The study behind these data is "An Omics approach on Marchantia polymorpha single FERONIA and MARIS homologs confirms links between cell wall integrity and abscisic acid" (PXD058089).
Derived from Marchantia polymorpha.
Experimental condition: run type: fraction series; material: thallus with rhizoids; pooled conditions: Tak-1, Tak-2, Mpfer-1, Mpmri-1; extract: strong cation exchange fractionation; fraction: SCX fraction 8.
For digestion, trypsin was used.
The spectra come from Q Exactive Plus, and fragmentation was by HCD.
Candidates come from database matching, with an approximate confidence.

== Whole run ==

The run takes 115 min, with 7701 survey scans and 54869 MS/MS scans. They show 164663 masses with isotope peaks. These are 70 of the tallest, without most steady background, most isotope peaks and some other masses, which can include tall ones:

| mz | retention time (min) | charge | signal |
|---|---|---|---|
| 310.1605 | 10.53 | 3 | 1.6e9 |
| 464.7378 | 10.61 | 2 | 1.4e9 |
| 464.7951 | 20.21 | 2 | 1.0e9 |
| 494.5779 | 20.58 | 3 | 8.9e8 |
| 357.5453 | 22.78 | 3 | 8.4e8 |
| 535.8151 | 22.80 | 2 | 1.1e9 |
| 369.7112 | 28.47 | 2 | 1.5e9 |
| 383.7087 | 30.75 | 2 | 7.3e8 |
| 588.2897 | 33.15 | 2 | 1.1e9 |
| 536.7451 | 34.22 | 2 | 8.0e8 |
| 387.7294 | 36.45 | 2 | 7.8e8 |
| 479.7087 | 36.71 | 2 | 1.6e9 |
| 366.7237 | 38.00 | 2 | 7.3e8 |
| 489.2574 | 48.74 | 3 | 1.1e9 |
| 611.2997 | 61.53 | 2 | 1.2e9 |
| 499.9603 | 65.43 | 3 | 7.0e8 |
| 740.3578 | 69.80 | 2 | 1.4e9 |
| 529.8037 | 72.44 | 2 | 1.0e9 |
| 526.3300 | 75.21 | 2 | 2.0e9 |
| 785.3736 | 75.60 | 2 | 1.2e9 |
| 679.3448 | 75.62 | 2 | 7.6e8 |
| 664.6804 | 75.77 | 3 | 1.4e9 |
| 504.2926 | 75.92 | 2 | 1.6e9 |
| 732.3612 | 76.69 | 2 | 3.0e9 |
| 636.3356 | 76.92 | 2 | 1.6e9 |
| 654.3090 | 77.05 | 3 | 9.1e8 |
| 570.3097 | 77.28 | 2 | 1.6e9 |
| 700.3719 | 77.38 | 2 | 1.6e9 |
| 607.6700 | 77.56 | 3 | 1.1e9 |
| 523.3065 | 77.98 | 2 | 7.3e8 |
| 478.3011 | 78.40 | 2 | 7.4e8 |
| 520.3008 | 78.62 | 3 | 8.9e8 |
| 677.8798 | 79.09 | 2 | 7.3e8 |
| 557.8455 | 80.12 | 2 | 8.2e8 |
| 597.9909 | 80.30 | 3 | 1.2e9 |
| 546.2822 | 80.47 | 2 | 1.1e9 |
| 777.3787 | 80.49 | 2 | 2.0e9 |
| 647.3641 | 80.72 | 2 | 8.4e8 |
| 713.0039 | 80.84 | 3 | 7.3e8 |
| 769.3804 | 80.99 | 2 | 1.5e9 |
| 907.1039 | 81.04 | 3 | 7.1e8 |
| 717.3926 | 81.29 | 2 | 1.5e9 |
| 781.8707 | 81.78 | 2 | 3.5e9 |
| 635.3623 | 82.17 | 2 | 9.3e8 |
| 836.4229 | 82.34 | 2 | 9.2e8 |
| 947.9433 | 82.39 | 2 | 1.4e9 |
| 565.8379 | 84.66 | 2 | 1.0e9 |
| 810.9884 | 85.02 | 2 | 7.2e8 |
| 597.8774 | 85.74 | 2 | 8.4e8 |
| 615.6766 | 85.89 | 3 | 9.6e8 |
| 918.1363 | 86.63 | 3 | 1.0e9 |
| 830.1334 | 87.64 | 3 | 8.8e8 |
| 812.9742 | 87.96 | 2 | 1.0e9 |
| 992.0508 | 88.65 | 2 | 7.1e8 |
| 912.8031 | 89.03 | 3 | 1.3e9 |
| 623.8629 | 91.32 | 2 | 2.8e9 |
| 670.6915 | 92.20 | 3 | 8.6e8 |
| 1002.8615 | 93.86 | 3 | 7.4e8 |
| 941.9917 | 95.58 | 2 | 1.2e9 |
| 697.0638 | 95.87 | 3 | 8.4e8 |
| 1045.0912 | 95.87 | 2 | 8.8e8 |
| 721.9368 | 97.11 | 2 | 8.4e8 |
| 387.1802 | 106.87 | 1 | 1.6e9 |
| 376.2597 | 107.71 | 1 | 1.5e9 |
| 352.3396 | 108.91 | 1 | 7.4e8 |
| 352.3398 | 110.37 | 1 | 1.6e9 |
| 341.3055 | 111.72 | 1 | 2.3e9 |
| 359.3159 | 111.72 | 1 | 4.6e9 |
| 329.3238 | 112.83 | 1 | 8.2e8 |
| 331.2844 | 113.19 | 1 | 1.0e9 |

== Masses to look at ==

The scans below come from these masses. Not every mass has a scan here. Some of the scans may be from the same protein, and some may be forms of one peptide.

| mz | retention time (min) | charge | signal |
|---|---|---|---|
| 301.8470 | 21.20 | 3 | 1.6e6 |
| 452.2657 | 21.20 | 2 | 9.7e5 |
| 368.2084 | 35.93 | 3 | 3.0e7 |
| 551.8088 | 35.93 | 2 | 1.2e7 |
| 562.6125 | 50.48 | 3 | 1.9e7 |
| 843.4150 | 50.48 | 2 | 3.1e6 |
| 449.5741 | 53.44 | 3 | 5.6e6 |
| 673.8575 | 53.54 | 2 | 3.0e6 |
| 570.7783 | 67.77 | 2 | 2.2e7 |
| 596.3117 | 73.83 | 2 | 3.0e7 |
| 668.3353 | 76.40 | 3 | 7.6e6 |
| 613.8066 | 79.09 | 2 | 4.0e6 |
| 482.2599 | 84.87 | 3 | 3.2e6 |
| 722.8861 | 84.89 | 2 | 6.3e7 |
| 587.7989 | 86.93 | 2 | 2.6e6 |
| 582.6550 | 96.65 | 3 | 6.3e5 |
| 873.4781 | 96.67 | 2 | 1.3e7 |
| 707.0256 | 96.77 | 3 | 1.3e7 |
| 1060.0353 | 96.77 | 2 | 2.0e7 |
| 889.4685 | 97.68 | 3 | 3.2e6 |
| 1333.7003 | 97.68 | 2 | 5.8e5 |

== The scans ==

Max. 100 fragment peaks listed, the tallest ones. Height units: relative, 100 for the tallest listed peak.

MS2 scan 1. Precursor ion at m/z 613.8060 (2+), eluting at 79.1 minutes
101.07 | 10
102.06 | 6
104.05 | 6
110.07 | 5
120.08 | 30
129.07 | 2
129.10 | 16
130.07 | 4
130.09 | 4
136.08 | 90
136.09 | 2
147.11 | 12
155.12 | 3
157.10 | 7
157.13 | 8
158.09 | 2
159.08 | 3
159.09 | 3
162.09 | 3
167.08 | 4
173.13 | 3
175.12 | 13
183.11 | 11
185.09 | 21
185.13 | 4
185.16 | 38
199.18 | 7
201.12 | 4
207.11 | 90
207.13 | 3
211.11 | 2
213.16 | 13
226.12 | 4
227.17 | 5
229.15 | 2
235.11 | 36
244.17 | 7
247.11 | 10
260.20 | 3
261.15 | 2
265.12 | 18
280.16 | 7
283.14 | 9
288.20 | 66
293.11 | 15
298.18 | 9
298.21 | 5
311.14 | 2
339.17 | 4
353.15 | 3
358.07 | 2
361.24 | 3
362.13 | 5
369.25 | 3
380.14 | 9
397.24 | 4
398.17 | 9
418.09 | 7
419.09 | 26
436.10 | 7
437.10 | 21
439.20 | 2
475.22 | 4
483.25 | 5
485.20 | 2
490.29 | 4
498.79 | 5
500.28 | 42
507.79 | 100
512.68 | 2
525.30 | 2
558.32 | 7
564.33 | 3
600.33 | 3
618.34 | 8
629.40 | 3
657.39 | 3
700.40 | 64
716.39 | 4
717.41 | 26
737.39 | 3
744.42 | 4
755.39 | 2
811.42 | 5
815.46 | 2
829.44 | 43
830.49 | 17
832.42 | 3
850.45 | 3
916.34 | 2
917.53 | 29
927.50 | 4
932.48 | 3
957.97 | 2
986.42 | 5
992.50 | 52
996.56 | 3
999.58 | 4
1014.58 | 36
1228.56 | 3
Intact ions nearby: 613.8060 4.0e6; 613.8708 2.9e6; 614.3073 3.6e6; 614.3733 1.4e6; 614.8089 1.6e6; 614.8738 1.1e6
Matches:
1) SFYESLPDLR (99%)
Fragment assignments:
102.06  imm. E
120.08  imm. F
136.08  imm. Y
158.09  y1-NH3
173.13  SL-CO internal
175.12  y1
183.11  SL-H2O internal
201.12  SL internal
207.11  a2
235.11  b2
265.12  YE-CO internal
280.16  SLP-H2O internal
288.20  y2
293.11  YE internal
298.18  SLP internal
362.13  YES-H2O internal
380.14  YES internal
398.17  b3
483.25  y4-NH3
500.28  y4
700.40  y6
811.42  y7-H2O
829.44  y7
992.50  y8
Looks chimeric with: VLPSIVQETLK (2+, m/z 613.87): y1 147.11, b2 213.16, y2 260.20, y3 361.24, b4 397.24, y4 490.29, y5 618.34, y6 717.41, y7 830.49, y8 917.53, y9 1014.58

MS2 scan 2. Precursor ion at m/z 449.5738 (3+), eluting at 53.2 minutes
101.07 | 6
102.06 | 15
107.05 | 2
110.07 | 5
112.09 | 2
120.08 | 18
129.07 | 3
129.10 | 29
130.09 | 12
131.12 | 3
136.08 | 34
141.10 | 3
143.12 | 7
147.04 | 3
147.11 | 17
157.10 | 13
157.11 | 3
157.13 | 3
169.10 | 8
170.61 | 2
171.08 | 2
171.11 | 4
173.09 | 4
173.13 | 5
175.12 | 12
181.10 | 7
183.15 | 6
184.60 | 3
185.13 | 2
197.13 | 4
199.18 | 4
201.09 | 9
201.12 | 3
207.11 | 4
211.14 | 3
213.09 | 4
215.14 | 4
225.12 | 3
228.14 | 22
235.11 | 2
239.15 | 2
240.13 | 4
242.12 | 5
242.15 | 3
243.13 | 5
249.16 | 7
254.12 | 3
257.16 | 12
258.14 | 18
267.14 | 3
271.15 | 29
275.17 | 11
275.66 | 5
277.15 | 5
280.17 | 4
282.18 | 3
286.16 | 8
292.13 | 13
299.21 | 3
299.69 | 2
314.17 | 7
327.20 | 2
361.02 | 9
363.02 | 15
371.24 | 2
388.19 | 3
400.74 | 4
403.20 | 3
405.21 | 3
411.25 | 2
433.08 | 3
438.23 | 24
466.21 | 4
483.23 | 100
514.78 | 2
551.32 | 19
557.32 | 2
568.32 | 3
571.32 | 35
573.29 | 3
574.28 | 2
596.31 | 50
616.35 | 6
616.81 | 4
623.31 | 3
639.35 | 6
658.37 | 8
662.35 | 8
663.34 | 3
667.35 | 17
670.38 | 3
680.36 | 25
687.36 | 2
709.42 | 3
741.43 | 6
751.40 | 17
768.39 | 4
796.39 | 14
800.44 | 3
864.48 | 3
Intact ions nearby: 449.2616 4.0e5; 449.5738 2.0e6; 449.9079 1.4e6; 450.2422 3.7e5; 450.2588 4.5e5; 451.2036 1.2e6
Matches:
1) RNPDLAELYQK (99%)
Fragment assignments:
101.07  imm. Q
102.06  imm. E
112.09  imm. R-NH3
129.10  y1-H2O
130.09  y1-NH3
136.08  imm. Y
147.11  y1
157.13  LA-CO internal
173.09  AE-CO internal
184.60  b3++
185.13  LA internal
201.09  AE internal
213.09  PD internal
215.14  EL-CO internal
225.12  EL-H2O internal
242.12  b4++
243.13  EL internal
249.16  LY-CO internal
254.12  b2-NH3
257.16  y2-H2O
258.14  y2-NH3
271.15  b2
275.17  y2
277.15  LY internal
292.13  YQ internal
314.17  LAE internal
405.21  LYQ internal
438.23  y3
466.21  b4-NH3
483.23  b4
551.32  y4
568.32  a5
596.31  b5
639.35  a6
662.35  y5-H2O
667.35  b6
680.36  y5
751.40  y6
768.39  a7
796.39  b7
864.48  y7

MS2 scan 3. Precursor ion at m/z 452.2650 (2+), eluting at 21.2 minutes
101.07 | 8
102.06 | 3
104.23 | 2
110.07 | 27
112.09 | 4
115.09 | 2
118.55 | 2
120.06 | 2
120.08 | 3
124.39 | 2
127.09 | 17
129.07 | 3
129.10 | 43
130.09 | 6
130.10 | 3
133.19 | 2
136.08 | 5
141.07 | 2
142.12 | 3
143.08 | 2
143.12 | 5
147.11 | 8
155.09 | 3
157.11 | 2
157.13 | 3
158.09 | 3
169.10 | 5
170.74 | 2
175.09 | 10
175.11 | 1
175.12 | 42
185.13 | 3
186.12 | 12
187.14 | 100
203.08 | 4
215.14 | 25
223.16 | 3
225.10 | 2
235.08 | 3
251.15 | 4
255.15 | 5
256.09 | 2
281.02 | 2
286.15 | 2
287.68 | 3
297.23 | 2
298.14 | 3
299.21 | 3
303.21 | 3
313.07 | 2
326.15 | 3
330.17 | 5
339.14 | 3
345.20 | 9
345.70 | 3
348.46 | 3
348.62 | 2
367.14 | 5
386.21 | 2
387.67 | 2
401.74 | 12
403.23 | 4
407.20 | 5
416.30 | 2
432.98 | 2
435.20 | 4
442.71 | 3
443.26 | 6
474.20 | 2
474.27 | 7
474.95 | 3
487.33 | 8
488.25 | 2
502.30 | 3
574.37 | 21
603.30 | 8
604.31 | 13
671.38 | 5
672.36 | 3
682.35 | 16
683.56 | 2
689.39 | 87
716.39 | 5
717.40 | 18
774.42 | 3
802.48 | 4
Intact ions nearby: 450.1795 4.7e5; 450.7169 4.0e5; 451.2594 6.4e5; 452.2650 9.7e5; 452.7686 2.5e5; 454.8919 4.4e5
Matches:
1) TLDSAIKR (99%)
Fragment assignments:
112.09  imm. R-NH3
157.11  y1-H2O
157.13  AI-CO internal
158.09  y1-NH3
175.12  y1
185.13  AI internal
187.14  a2
215.14  b2
287.68  y5++
303.21  y2
330.17  b3
345.20  y6++
401.74  y7++
416.30  y3
443.26  prec-H2O++
487.33  y4
574.37  y5
671.38  y6-H2O
672.36  y6-NH3
689.39  y6
802.48  y7

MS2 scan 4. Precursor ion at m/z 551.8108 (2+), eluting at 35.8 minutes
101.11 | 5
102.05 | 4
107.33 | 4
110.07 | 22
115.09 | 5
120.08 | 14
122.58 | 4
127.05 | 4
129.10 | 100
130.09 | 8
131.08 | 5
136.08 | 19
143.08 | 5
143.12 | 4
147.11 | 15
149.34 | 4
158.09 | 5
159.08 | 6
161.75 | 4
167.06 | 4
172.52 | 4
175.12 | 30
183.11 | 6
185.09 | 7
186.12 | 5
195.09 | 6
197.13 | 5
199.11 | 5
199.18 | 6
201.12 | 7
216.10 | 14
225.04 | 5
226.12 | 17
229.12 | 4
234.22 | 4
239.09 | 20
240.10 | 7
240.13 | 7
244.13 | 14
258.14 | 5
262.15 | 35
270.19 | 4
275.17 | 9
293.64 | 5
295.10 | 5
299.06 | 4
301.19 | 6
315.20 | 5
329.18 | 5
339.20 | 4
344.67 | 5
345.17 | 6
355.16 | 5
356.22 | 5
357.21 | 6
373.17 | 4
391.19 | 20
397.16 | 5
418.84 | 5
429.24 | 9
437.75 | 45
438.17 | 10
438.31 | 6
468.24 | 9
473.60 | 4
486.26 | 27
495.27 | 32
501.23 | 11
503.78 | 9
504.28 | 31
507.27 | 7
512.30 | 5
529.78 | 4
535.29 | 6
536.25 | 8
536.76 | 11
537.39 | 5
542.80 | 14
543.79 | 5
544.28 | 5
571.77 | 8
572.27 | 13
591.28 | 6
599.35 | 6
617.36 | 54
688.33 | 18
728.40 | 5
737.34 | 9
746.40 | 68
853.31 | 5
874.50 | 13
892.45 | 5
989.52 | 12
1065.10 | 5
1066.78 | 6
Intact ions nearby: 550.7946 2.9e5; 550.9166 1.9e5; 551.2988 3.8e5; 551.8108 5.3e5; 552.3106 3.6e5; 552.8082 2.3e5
Matches:
1) LDKELIESR (99%)
Fragment assignments:
101.11  imm. K
102.05  imm. E
158.09  y1-NH3
175.12  y1
201.12  a2
229.12  b2
240.13  KE-H2O internal
244.13  y4-NH3++
258.14  KE internal
262.15  y2
339.20  b3-H2O
355.16  DKE-H2O internal
356.22  ELI internal
357.21  b3
373.17  DKE internal
391.19  y3
429.24  y7-NH3++
437.75  y7++
468.24  b4-H2O
486.26  b4
495.27  y8++
504.28  y4
542.80  prec-H2O++
599.35  b5
617.36  y5
728.40  y6-H2O
746.40  y6
874.50  y7
989.52  y8

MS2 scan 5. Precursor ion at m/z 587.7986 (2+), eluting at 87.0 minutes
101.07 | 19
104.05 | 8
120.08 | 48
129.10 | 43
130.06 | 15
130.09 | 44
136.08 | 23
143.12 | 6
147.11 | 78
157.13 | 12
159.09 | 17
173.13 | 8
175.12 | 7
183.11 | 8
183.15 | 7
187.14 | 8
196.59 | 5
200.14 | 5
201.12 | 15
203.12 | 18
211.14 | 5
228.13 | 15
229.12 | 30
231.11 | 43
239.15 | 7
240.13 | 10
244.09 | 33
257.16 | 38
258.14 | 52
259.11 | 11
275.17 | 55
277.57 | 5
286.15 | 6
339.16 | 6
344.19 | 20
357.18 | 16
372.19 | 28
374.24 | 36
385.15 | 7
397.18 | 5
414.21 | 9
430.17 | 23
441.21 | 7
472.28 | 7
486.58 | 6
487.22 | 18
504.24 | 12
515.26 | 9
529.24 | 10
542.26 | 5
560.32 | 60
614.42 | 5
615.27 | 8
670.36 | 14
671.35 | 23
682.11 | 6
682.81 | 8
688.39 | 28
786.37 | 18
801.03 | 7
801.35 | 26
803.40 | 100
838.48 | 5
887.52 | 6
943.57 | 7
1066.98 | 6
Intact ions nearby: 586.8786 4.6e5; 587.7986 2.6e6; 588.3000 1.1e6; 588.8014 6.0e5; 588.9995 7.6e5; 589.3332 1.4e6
Matches:
1) (pyro)-QFIDQWVQK (99%)
Fragment assignments:
101.07  imm. Q
120.08  imm. F
129.10  y1-H2O
130.09  y1-NH3
147.11  y1
159.09  imm. W
200.14  VQ-CO internal
201.12  ID-CO internal
228.13  VQ internal
229.12  ID internal
231.11  a2
244.09  DQ internal
257.16  y2-H2O
258.14  y2-NH3
259.11  b2
275.17  y2
286.15  WV internal
344.19  a3
357.18  IDQ internal
372.19  b3
374.24  y3
414.21  QWV internal
430.17  DQW internal
487.22  b4
504.24  FIDQ internal
529.24  DQWV internal
560.32  y4
615.27  b5
671.35  y5-NH3
786.37  y6-NH3
801.35  b6
803.40  y6

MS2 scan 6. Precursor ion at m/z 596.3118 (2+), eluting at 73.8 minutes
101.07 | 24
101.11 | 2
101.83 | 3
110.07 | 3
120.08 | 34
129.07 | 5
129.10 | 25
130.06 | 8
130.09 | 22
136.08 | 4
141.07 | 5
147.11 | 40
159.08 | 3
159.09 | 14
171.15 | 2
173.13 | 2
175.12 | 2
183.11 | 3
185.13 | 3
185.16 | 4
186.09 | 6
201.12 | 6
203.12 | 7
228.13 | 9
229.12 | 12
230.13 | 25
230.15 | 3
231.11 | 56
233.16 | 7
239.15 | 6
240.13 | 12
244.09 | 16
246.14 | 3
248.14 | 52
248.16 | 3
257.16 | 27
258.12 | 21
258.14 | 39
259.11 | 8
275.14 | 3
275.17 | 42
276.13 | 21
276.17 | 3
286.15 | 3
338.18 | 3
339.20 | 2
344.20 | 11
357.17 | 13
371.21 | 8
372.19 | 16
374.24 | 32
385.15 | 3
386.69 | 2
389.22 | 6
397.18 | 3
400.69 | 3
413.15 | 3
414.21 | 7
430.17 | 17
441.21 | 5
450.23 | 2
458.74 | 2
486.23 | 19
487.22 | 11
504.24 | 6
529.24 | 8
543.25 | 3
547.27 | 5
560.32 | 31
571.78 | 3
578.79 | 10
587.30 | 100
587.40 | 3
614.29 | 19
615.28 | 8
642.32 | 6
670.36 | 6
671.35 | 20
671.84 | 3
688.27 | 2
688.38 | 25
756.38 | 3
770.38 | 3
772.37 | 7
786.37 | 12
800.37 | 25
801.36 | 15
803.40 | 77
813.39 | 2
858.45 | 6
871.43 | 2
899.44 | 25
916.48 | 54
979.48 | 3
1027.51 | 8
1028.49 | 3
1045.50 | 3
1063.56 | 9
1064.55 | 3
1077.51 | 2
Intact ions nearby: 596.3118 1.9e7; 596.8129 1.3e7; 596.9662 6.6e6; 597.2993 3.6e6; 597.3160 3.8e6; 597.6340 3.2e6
Relative to scan 5, this peptide measures about 17.03 Da heavier. The peaks in common include scan 5's y1, y2, y3, y4 and y6. Shifted by that mass: scan 5's b2 to 276.13, b3 to 389.22, b4 to 504.24.
Matches:
1) QFIDQWVQK (99%)
Fragment assignments:
101.07  a1
101.11  imm. K
120.08  imm. F
129.10  y1-H2O
130.09  y1-NH3
147.11  y1
159.09  imm. W
201.12  ID-CO internal
228.13  VQ internal
229.12  ID internal
244.09  DQ internal
248.14  a2
257.16  y2-H2O
258.12  b2-H2O
258.14  y2-NH3
259.11  b2-NH3
275.17  y2
276.13  b2
286.15  WV internal
357.17  IDQ internal
371.21  b3-H2O
372.19  b3-NH3
374.24  y3
389.22  b3
414.21  QWV internal
430.17  DQW internal
458.74  y7++
486.23  b4-H2O
487.22  b4-NH3
504.24  b4
529.24  DQWV internal
543.25  IDQW internal
560.32  y4
587.30  prec-H2O++
614.29  b5-H2O
615.28  b5-NH3
671.35  y5-NH3
688.38  y5
786.37  y6-NH3
800.37  b6-H2O
801.36  b6-NH3
803.40  y6
899.44  b7-H2O
916.48  y7
1027.51  b8-H2O
1045.50  b8
1063.56  y8

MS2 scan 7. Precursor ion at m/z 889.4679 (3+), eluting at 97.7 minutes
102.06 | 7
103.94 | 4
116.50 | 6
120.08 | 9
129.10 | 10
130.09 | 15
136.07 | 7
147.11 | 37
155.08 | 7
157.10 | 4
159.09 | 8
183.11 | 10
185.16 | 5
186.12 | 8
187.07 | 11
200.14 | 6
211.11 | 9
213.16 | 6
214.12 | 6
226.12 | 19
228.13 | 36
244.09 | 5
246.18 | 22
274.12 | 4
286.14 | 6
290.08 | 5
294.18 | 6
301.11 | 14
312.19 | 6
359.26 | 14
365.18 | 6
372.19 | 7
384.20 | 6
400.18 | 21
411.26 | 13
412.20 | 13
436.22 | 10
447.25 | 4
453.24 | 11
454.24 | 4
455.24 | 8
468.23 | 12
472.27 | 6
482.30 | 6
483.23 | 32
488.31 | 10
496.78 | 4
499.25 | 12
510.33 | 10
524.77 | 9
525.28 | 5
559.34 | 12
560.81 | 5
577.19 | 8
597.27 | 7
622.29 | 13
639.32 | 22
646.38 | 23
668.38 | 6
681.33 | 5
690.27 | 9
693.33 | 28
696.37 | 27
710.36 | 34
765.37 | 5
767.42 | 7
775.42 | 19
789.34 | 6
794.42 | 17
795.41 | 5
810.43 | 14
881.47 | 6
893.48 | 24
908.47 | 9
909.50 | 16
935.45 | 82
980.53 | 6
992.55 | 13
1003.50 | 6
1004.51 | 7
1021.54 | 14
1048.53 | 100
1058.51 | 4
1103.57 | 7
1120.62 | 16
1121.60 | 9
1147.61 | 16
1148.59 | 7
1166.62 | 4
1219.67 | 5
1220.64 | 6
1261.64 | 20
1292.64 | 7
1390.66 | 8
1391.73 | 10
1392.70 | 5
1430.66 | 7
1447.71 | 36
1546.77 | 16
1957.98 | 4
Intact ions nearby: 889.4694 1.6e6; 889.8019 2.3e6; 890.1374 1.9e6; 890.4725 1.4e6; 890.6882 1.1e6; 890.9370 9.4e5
Matches:
1) LNPGAWAPTLVVGENVIC(cam)ESAEIVK (99%)
Fragment assignments:
102.06  imm. E
129.10  y1-H2O
130.09  y1-NH3
147.11  y1
155.08  PG internal
157.10  VG internal
159.09  imm. W
185.16  LV-CO internal
186.12  NV-CO internal
187.07  GE internal
200.14  a2
211.11  b2-NH3
213.16  LV internal
214.12  NV internal
226.12  PGA internal
228.13  b2
244.09  EN internal
246.18  y2
274.12  IC(cam) internal
286.14  VGE internal
290.08  C(cam)E internal
294.18  PTL-H2O internal
301.11  GEN internal
312.19  PTL internal
359.26  y3
365.18  b4-NH3
400.18  VGEN internal
411.26  PTLV internal
412.20  PGAW internal
436.22  b5-NH3
453.24  b5
468.23  y8++
483.23  PGAWA internal
488.31  y4
510.33  PTLVV internal
524.77  y9++
559.34  y5
622.29  b6-NH3
639.32  b6
646.38  y6
693.33  b7-NH3
710.36  b7
765.37  y14-NH3++
775.42  y7
935.45  y8
1004.51  b10-NH3
1021.54  b10
1048.53  y9
1120.62  b11
1147.61  y10
1219.67  b12
1261.64  y11
1447.71  y13
1546.77  y14

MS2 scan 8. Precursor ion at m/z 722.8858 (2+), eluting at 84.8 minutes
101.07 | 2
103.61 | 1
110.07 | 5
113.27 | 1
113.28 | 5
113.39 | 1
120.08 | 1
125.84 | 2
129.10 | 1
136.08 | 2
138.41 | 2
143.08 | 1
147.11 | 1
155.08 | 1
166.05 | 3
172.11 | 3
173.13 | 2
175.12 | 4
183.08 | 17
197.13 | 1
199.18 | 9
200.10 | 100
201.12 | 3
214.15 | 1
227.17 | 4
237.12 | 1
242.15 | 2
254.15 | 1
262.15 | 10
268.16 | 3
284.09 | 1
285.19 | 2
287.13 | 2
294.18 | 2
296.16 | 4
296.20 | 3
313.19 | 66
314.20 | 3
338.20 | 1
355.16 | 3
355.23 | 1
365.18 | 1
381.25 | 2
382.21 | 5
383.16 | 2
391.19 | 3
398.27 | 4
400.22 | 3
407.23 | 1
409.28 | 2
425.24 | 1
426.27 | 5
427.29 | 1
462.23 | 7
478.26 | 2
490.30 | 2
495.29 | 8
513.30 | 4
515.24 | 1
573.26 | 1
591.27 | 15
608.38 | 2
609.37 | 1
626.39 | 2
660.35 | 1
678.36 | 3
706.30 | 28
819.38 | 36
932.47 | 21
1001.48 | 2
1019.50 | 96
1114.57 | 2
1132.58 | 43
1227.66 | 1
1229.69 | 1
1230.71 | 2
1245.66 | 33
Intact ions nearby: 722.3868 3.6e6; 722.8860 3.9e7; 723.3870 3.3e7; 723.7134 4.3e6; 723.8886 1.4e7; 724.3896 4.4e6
Matches:
1) AQLISLLDEAESR (99%)
Fragment assignments:
101.07  imm. Q
172.11  a2
173.13  IS-CO internal
175.12  y1
183.08  b2-NH3
199.18  LI-CO internal
200.10  b2
201.12  IS internal
214.15  QL-CO internal
227.17  LI internal
242.15  QL internal
262.15  y2
285.19  a3
296.16  b3-NH3
296.20  LIS-H2O internal
313.19  b3
314.20  LIS internal
355.23  QLI internal
391.19  y3
398.27  a4
426.27  b4
427.29  LISL internal
462.23  y4
495.29  b5-H2O
513.30  b5
573.26  y5-H2O
591.27  y5
608.38  b6-H2O
626.39  b6
678.36  y12-H2O++
706.30  y6
819.38  y7
932.47  y8
1001.48  y9-H2O
1019.50  y9
1114.57  y10-H2O
1132.58  y10
1227.66  y11-H2O
1245.66  y11

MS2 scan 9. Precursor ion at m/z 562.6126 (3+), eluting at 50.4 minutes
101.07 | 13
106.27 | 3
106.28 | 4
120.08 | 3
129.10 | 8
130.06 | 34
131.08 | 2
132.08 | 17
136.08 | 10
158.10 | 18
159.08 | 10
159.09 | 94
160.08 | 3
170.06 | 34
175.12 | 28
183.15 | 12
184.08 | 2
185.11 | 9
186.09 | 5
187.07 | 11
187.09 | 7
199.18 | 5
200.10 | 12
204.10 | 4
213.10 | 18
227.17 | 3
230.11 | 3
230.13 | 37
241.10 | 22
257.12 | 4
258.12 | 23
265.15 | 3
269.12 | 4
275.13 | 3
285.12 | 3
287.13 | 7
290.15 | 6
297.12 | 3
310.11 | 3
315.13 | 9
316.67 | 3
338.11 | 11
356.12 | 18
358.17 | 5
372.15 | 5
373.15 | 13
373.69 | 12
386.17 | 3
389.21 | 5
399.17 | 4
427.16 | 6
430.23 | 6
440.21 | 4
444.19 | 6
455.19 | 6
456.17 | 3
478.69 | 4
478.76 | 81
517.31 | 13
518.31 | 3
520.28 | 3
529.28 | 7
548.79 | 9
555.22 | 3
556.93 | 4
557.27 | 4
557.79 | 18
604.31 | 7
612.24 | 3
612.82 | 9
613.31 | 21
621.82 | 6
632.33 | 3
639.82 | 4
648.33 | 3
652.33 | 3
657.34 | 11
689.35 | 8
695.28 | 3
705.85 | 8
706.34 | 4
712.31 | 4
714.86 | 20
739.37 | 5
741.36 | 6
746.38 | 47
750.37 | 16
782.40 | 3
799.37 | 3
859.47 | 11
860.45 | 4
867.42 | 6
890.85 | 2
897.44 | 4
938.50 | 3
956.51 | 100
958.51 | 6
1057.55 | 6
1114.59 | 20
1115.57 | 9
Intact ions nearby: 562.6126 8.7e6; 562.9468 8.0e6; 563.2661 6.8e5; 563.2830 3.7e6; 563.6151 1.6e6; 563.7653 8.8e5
Matches:
1) WADAQGTPLGGDKVDR (99%)
Fragment assignments:
101.07  imm. Q
131.08  GT-CO internal
159.08  GT internal
159.09  imm. W
175.12  y1
186.09  QG internal
187.07  AD internal
200.10  AQ internal
230.13  a2
257.12  AQG internal
258.12  b2
269.12  QGT-H2O internal
287.13  QGT internal
290.15  y2
315.13  DAQ internal
316.67  y5++
358.17  AQGT internal
372.15  DAQG internal
373.15  b3
373.69  y7++
386.17  ADAQ internal
389.21  y3
430.23  y8++
440.21  PLGGD internal
444.19  b4
478.76  y9++
517.31  y4
520.28  y10-H2O++
529.28  y10++
548.79  y11-H2O++
555.22  b5-NH3
556.93  prec-NH3+++
557.27  prec-NH3+++ 13C
557.79  y11++
612.24  b6-NH3
612.82  y12-H2O++
613.31  y12-NH3++
621.82  y12++
632.33  y5
648.33  y13-H2O++
657.34  y13++
689.35  y6
705.85  y14-H2O++
706.34  y14-NH3++
712.31  b7-H2O
714.86  y14++
741.36  y15-H2O++
746.38  y7
750.37  y15++
859.47  y8
938.50  y9-H2O
956.51  y9
1057.55  y10
1114.59  y11

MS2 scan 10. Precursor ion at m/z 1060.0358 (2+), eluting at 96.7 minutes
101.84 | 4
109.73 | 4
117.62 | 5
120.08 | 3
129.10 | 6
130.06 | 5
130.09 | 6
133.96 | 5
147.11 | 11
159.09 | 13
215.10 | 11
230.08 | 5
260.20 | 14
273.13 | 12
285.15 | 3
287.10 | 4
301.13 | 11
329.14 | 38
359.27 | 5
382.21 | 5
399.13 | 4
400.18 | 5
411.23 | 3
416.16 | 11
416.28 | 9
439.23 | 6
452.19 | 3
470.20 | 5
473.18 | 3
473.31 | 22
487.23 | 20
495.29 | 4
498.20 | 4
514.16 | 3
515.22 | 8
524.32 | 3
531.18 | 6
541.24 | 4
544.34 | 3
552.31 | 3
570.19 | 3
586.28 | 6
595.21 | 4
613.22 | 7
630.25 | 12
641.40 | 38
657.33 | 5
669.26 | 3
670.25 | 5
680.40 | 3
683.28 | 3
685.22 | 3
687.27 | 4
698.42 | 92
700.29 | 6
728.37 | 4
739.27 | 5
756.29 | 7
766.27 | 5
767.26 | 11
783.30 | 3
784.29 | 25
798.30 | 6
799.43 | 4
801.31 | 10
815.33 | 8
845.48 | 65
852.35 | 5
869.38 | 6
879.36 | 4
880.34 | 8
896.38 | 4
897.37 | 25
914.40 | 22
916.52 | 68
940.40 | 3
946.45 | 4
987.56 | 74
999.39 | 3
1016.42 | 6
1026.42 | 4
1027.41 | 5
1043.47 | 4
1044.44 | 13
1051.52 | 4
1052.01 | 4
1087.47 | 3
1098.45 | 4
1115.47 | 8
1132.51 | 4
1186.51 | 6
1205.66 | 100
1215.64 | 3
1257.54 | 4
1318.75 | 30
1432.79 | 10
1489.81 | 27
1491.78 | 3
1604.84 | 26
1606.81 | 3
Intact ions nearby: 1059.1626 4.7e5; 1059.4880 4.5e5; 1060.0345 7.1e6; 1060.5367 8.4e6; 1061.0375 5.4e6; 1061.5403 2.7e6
Matches:
1) VDNWDGNLFAAAFGPAGGVLK (99%)
Fragment assignments:
120.08  imm. F
129.10  y1-H2O
130.09  y1-NH3
147.11  y1
159.09  imm. W
215.10  b2
230.08  DN internal
260.20  y2
273.13  NW-CO internal
285.15  GNL internal
287.10  DGN internal
301.13  NW internal
329.14  b3
359.27  y3
382.21  PAGGV internal
400.18  DGNL internal
416.16  DNW internal
416.28  y4
473.18  NWDG internal
473.31  y5
487.23  a4
495.29  PAGGVL internal
498.20  b4-NH3
515.22  b4
531.18  DNWD internal
544.34  y6
613.22  b5-NH3
630.25  b5
641.40  y7
669.26  b6-H2O
670.25  b6-NH3
687.27  b6
698.42  y8
783.30  b7-H2O
784.29  b7-NH3
801.31  b7
845.48  y9
896.38  b8-H2O
897.37  b8-NH3
914.40  b8
916.52  y10
987.56  y11
1044.44  b9-NH3
1051.52  prec-NH3++
1115.47  b10-NH3
1132.51  b10
1186.51  b11-NH3
1205.66  y13
1257.54  b12-NH3
1318.75  y14
1432.79  y15
1489.81  y16
1604.84  y17

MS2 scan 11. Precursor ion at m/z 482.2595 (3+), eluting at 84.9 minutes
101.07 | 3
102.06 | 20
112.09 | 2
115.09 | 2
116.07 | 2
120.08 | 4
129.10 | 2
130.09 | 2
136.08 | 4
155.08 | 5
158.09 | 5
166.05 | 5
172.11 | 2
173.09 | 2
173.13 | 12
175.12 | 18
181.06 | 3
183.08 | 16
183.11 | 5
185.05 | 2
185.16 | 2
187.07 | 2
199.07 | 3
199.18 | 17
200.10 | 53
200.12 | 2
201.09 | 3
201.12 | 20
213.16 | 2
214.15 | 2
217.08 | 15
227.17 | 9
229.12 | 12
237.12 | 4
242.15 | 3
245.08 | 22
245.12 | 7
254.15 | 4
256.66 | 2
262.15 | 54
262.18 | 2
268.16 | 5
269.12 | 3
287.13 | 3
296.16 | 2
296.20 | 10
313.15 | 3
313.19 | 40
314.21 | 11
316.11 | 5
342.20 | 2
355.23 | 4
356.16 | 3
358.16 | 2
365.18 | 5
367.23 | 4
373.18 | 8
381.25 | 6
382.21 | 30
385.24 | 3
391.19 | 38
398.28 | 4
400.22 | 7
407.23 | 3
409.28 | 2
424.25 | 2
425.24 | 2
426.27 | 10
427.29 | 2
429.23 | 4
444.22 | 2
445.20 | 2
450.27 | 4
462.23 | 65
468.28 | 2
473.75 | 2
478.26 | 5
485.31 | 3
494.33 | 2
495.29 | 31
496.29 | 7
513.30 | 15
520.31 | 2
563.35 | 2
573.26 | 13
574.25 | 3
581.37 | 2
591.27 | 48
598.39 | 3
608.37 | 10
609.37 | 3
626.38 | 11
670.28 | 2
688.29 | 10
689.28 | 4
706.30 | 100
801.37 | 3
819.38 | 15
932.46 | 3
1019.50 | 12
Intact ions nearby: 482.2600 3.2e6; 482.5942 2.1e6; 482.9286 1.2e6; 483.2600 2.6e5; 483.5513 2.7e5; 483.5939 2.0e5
Same neutral mass as scan 8, in a different charge state and at about the same time. Shared peaks include that scan's y2, y3, y4, y5, y6, y7, y8 and y9.
Matches:
1) AQLISLLDEAESR (99%)
Fragment assignments:
101.07  imm. Q
102.06  imm. E
112.09  imm. R-NH3
158.09  y1-NH3
172.11  a2
173.09  EA-CO internal
173.13  IS-CO internal
175.12  y1
183.08  b2-NH3
183.11  IS-H2O internal
199.07  ES-H2O internal
199.18  LI-CO internal
200.10  b2
201.09  EA internal
201.12  IS internal
214.15  QL-CO internal
217.08  ES internal
227.17  LI internal
229.12  LD internal
242.15  QL internal
245.08  DE internal
245.12  y2-NH3
262.15  y2
287.13  y5-H2O++
296.16  b3-NH3
313.19  b3
316.11  DEA internal
342.20  LLD internal
355.23  QLI internal
358.16  LDE internal
373.18  y3-H2O
391.19  y3
398.28  a4
426.27  b4
427.29  LISL internal
429.23  SLLD internal
444.22  y4-H2O
445.20  y4-NH3
462.23  y4
485.31  a5
495.29  b5-H2O
513.30  b5
573.26  y5-H2O
591.27  y5
598.39  a6
608.37  b6-H2O
626.38  b6
688.29  y6-H2O
706.30  y6
801.37  y7-H2O
819.38  y7
932.46  y8
1019.50  y9

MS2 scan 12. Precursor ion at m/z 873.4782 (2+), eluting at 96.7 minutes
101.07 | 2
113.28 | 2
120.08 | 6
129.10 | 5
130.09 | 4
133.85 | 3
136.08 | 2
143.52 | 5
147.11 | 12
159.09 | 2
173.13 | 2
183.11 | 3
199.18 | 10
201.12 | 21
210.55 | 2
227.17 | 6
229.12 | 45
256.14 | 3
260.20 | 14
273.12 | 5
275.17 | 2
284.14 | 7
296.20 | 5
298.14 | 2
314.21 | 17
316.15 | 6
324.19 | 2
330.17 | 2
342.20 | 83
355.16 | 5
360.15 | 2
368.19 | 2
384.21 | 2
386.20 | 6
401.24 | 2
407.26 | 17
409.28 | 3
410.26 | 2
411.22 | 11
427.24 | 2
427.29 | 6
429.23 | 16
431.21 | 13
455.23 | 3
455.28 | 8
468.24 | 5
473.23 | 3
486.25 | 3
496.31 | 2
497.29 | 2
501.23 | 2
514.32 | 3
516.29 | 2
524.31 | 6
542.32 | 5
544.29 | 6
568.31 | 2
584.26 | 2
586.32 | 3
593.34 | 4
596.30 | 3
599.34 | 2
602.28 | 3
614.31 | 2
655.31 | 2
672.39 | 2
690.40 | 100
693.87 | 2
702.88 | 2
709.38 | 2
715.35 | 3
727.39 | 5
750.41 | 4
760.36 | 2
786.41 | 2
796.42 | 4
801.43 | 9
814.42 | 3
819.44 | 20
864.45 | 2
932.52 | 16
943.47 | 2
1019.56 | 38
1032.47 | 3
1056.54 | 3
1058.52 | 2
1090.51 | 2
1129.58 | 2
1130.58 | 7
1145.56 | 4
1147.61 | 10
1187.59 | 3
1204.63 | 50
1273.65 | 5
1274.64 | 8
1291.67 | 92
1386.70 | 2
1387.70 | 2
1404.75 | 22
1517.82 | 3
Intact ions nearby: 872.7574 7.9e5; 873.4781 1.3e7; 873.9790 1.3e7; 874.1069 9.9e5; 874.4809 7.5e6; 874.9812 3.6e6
Matches:
1) IDILSGQSLEPWFLK (99%)
Fragment assignments:
101.07  imm. Q
120.08  imm. F
129.10  y1-H2O
130.09  y1-NH3
147.11  y1
159.09  imm. W
199.18  IL-CO internal
201.12  a2
227.17  IL internal
229.12  b2
256.14  PW-CO internal
260.20  y2
273.12  SGQ internal
284.14  PW internal
314.21  a3
324.19  b3-H2O
330.17  SLE internal
342.20  b3
360.15  SGQS internal
386.20  LSGQ internal
407.26  y3
427.29  a4
429.23  DILS internal
431.21  PWF internal
455.28  b4
514.32  a5
524.31  b5-H2O
542.32  b5
544.29  PWFL internal
593.34  y4
599.34  b6
690.40  y5
693.87  y12-H2O++
702.88  y12++
709.38  b7-H2O
727.39  b7
750.41  y13-H2O++
796.42  b8-H2O
801.43  y6-H2O
814.42  b8
819.44  y6
932.52  y7
1019.56  y8
1130.58  y9-NH3
1147.61  y9
1204.63  y10
1273.65  y11-H2O
1274.64  y11-NH3
1291.67  y11
1404.75  y12

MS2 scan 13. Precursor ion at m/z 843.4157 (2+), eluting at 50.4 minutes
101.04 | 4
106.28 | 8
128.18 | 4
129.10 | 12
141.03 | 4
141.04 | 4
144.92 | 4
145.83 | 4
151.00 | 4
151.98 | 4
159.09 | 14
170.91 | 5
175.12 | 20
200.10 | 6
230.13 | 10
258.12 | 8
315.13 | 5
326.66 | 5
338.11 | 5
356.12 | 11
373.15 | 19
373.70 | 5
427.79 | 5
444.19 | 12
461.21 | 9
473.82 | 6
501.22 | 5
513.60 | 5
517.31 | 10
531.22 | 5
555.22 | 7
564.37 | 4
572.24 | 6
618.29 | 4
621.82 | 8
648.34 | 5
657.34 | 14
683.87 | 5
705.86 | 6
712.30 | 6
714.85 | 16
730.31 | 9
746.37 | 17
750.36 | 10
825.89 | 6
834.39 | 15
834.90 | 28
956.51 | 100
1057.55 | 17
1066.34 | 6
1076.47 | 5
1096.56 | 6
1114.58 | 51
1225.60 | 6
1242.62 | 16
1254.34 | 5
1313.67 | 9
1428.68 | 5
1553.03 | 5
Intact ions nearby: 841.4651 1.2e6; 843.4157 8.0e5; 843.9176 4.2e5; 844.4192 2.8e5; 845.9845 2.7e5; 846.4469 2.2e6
The same neutral mass as scan 9, in a different charge state and at about the same time. Shared peaks include scan 9's y7, y9, y10, y11, y12++, y13++, y14++ and y15++.
Matches:
1) WADAQGTPLGGDKVDR (99%)
Fragment assignments:
159.09  imm. W
175.12  y1
200.10  AQ internal
230.13  a2
258.12  b2
315.13  DAQ internal
373.15  b3
444.19  b4
517.31  y4
555.22  b5-NH3
572.24  b5
621.82  y12++
648.34  y13-H2O++
657.34  y13++
705.86  y14-H2O++
712.30  b7-H2O
714.85  y14++
730.31  b7
746.37  y7
750.36  y15++
834.39  prec-H2O++
834.90  prec-NH3++
956.51  y9
1057.55  y10
1096.56  y11-H2O
1114.58  y11
1225.60  y12-NH3
1242.62  y12
1313.67  y13
1428.68  y14

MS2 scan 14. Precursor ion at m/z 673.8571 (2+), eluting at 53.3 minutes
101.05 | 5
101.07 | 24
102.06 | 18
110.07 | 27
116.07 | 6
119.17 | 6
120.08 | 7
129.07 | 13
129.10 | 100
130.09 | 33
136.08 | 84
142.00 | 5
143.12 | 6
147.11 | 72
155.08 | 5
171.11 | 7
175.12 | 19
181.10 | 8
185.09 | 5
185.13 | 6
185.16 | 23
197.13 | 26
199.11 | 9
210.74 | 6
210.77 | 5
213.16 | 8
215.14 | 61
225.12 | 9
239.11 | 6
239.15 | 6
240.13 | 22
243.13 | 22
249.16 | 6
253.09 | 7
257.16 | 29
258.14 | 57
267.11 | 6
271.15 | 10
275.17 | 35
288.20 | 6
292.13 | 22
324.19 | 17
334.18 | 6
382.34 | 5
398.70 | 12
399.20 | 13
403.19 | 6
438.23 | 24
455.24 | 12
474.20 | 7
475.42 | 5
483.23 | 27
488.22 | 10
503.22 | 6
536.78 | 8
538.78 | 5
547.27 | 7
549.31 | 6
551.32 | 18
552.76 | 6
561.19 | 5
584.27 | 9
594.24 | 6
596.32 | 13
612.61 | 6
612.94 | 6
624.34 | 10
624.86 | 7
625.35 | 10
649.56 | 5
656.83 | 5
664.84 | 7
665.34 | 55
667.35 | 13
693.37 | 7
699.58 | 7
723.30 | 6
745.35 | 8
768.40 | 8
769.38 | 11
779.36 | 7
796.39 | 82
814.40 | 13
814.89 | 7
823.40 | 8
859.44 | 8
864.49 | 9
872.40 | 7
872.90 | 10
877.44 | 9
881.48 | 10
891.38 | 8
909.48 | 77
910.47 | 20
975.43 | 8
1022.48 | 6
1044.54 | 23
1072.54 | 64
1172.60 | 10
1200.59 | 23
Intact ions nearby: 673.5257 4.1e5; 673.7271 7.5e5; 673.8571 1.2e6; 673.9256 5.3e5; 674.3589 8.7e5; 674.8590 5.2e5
The same neutral mass as scan 2, at another charge and at about the same time. Recurring here: that scan's b5, b6, b7, y1, y2, y3, y4 and y7.
Matches:
1) RNPDLAELYQK (99%)
Fragment assignments:
101.07  imm. Q
102.06  imm. E
129.10  y1-H2O
130.09  y1-NH3
136.08  imm. Y
147.11  y1
185.13  LA internal
215.14  EL-CO internal
225.12  EL-H2O internal
243.13  EL internal
257.16  y2-H2O
258.14  y2-NH3
271.15  b2
275.17  y2
292.13  YQ internal
334.18  b6++
398.70  b7++
438.23  y3
455.24  b8++
483.23  b4
536.78  b9++
538.78  y9++
551.32  y4
596.32  b5
664.84  prec-H2O++
665.34  prec-NH3++
667.35  b6
768.40  a7
779.36  b7-NH3
796.39  b7
864.49  y7
881.48  a8
909.48  b8
1044.54  a9
1072.54  b9
1172.60  y10-H2O
1200.59  b10

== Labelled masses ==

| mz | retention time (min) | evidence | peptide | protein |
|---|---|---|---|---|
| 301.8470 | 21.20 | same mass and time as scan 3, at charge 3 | TLDSAIKR | MIF4G domain-containing protein (A0AAF6B9M2) |
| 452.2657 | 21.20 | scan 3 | TLDSAIKR | MIF4G domain-containing protein (A0AAF6B9M2) |
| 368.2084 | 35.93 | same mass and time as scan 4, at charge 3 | LDKELIESR | TCHQD class glutathione S-transferase (A0A176VCP1) |
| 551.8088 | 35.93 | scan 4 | LDKELIESR | TCHQD class glutathione S-transferase (A0A176VCP1) |
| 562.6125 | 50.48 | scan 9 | WADAQGTPLGGDKVDR | TCHQD class glutathione S-transferase (A0A176VCP1) |
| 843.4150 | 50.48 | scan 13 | WADAQGTPLGGDKVDR | TCHQD class glutathione S-transferase (A0A176VCP1) |
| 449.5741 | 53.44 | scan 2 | RNPDLAELYQK | TCHQD class glutathione S-transferase (A0A176VCP1) |
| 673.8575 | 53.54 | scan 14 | RNPDLAELYQK | TCHQD class glutathione S-transferase (A0A176VCP1) |
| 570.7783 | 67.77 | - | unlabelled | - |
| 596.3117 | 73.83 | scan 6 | QFIDQWVQK | TCHQD class glutathione S-transferase (A0A176VCP1) |
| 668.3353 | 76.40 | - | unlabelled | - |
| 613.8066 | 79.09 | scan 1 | SFYESLPDLR | MIF4G domain-containing protein (A0AAF6B9M2) |
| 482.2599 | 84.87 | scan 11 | AQLISLLDEAESR | TCHQD class glutathione S-transferase (A0A176VCP1) |
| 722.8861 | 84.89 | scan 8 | AQLISLLDEAESR | TCHQD class glutathione S-transferase (A0A176VCP1) |
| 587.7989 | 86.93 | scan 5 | (pyro)-QFIDQWVQK | TCHQD class glutathione S-transferase (A0A176VCP1) |
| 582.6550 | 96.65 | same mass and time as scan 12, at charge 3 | IDILSGQSLEPWFLK | TCHQD class glutathione S-transferase (A0A176VCP1) |
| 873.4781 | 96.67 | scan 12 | IDILSGQSLEPWFLK | TCHQD class glutathione S-transferase (A0A176VCP1) |
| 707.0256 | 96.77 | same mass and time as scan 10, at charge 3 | VDNWDGNLFAAAFGPAGGVLK | TCHQD class glutathione S-transferase (A0A176VCP1) |
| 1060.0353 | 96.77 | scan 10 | VDNWDGNLFAAAFGPAGGVLK | TCHQD class glutathione S-transferase (A0A176VCP1) |
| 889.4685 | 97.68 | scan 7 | LNPGAWAPTLVVGENVIC(cam)ESAEIVK | TCHQD class glutathione S-transferase (A0A176VCP1) |
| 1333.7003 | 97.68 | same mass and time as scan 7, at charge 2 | LNPGAWAPTLVVGENVIC(cam)ESAEIVK | TCHQD class glutathione S-transferase (A0A176VCP1) |

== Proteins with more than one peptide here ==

- Scans 1 and 3: 2 peptides of MIF4G domain-containing protein (Mp_4g13780, A0AAF6B9M2). These scans cover residues 49-56 and 353-362 of its 1207 residues.
- Scans 2, 4, 5, 6, 7, 8, 9, 10, 11, 12, 13 and 14: 8 peptides of TCHQD class glutathione S-transferase (AXG93_4101s1090, A0A176VCP1). These scans cover residues 148-233, 249-259, 282-294 and 325-333 of its 382 residues.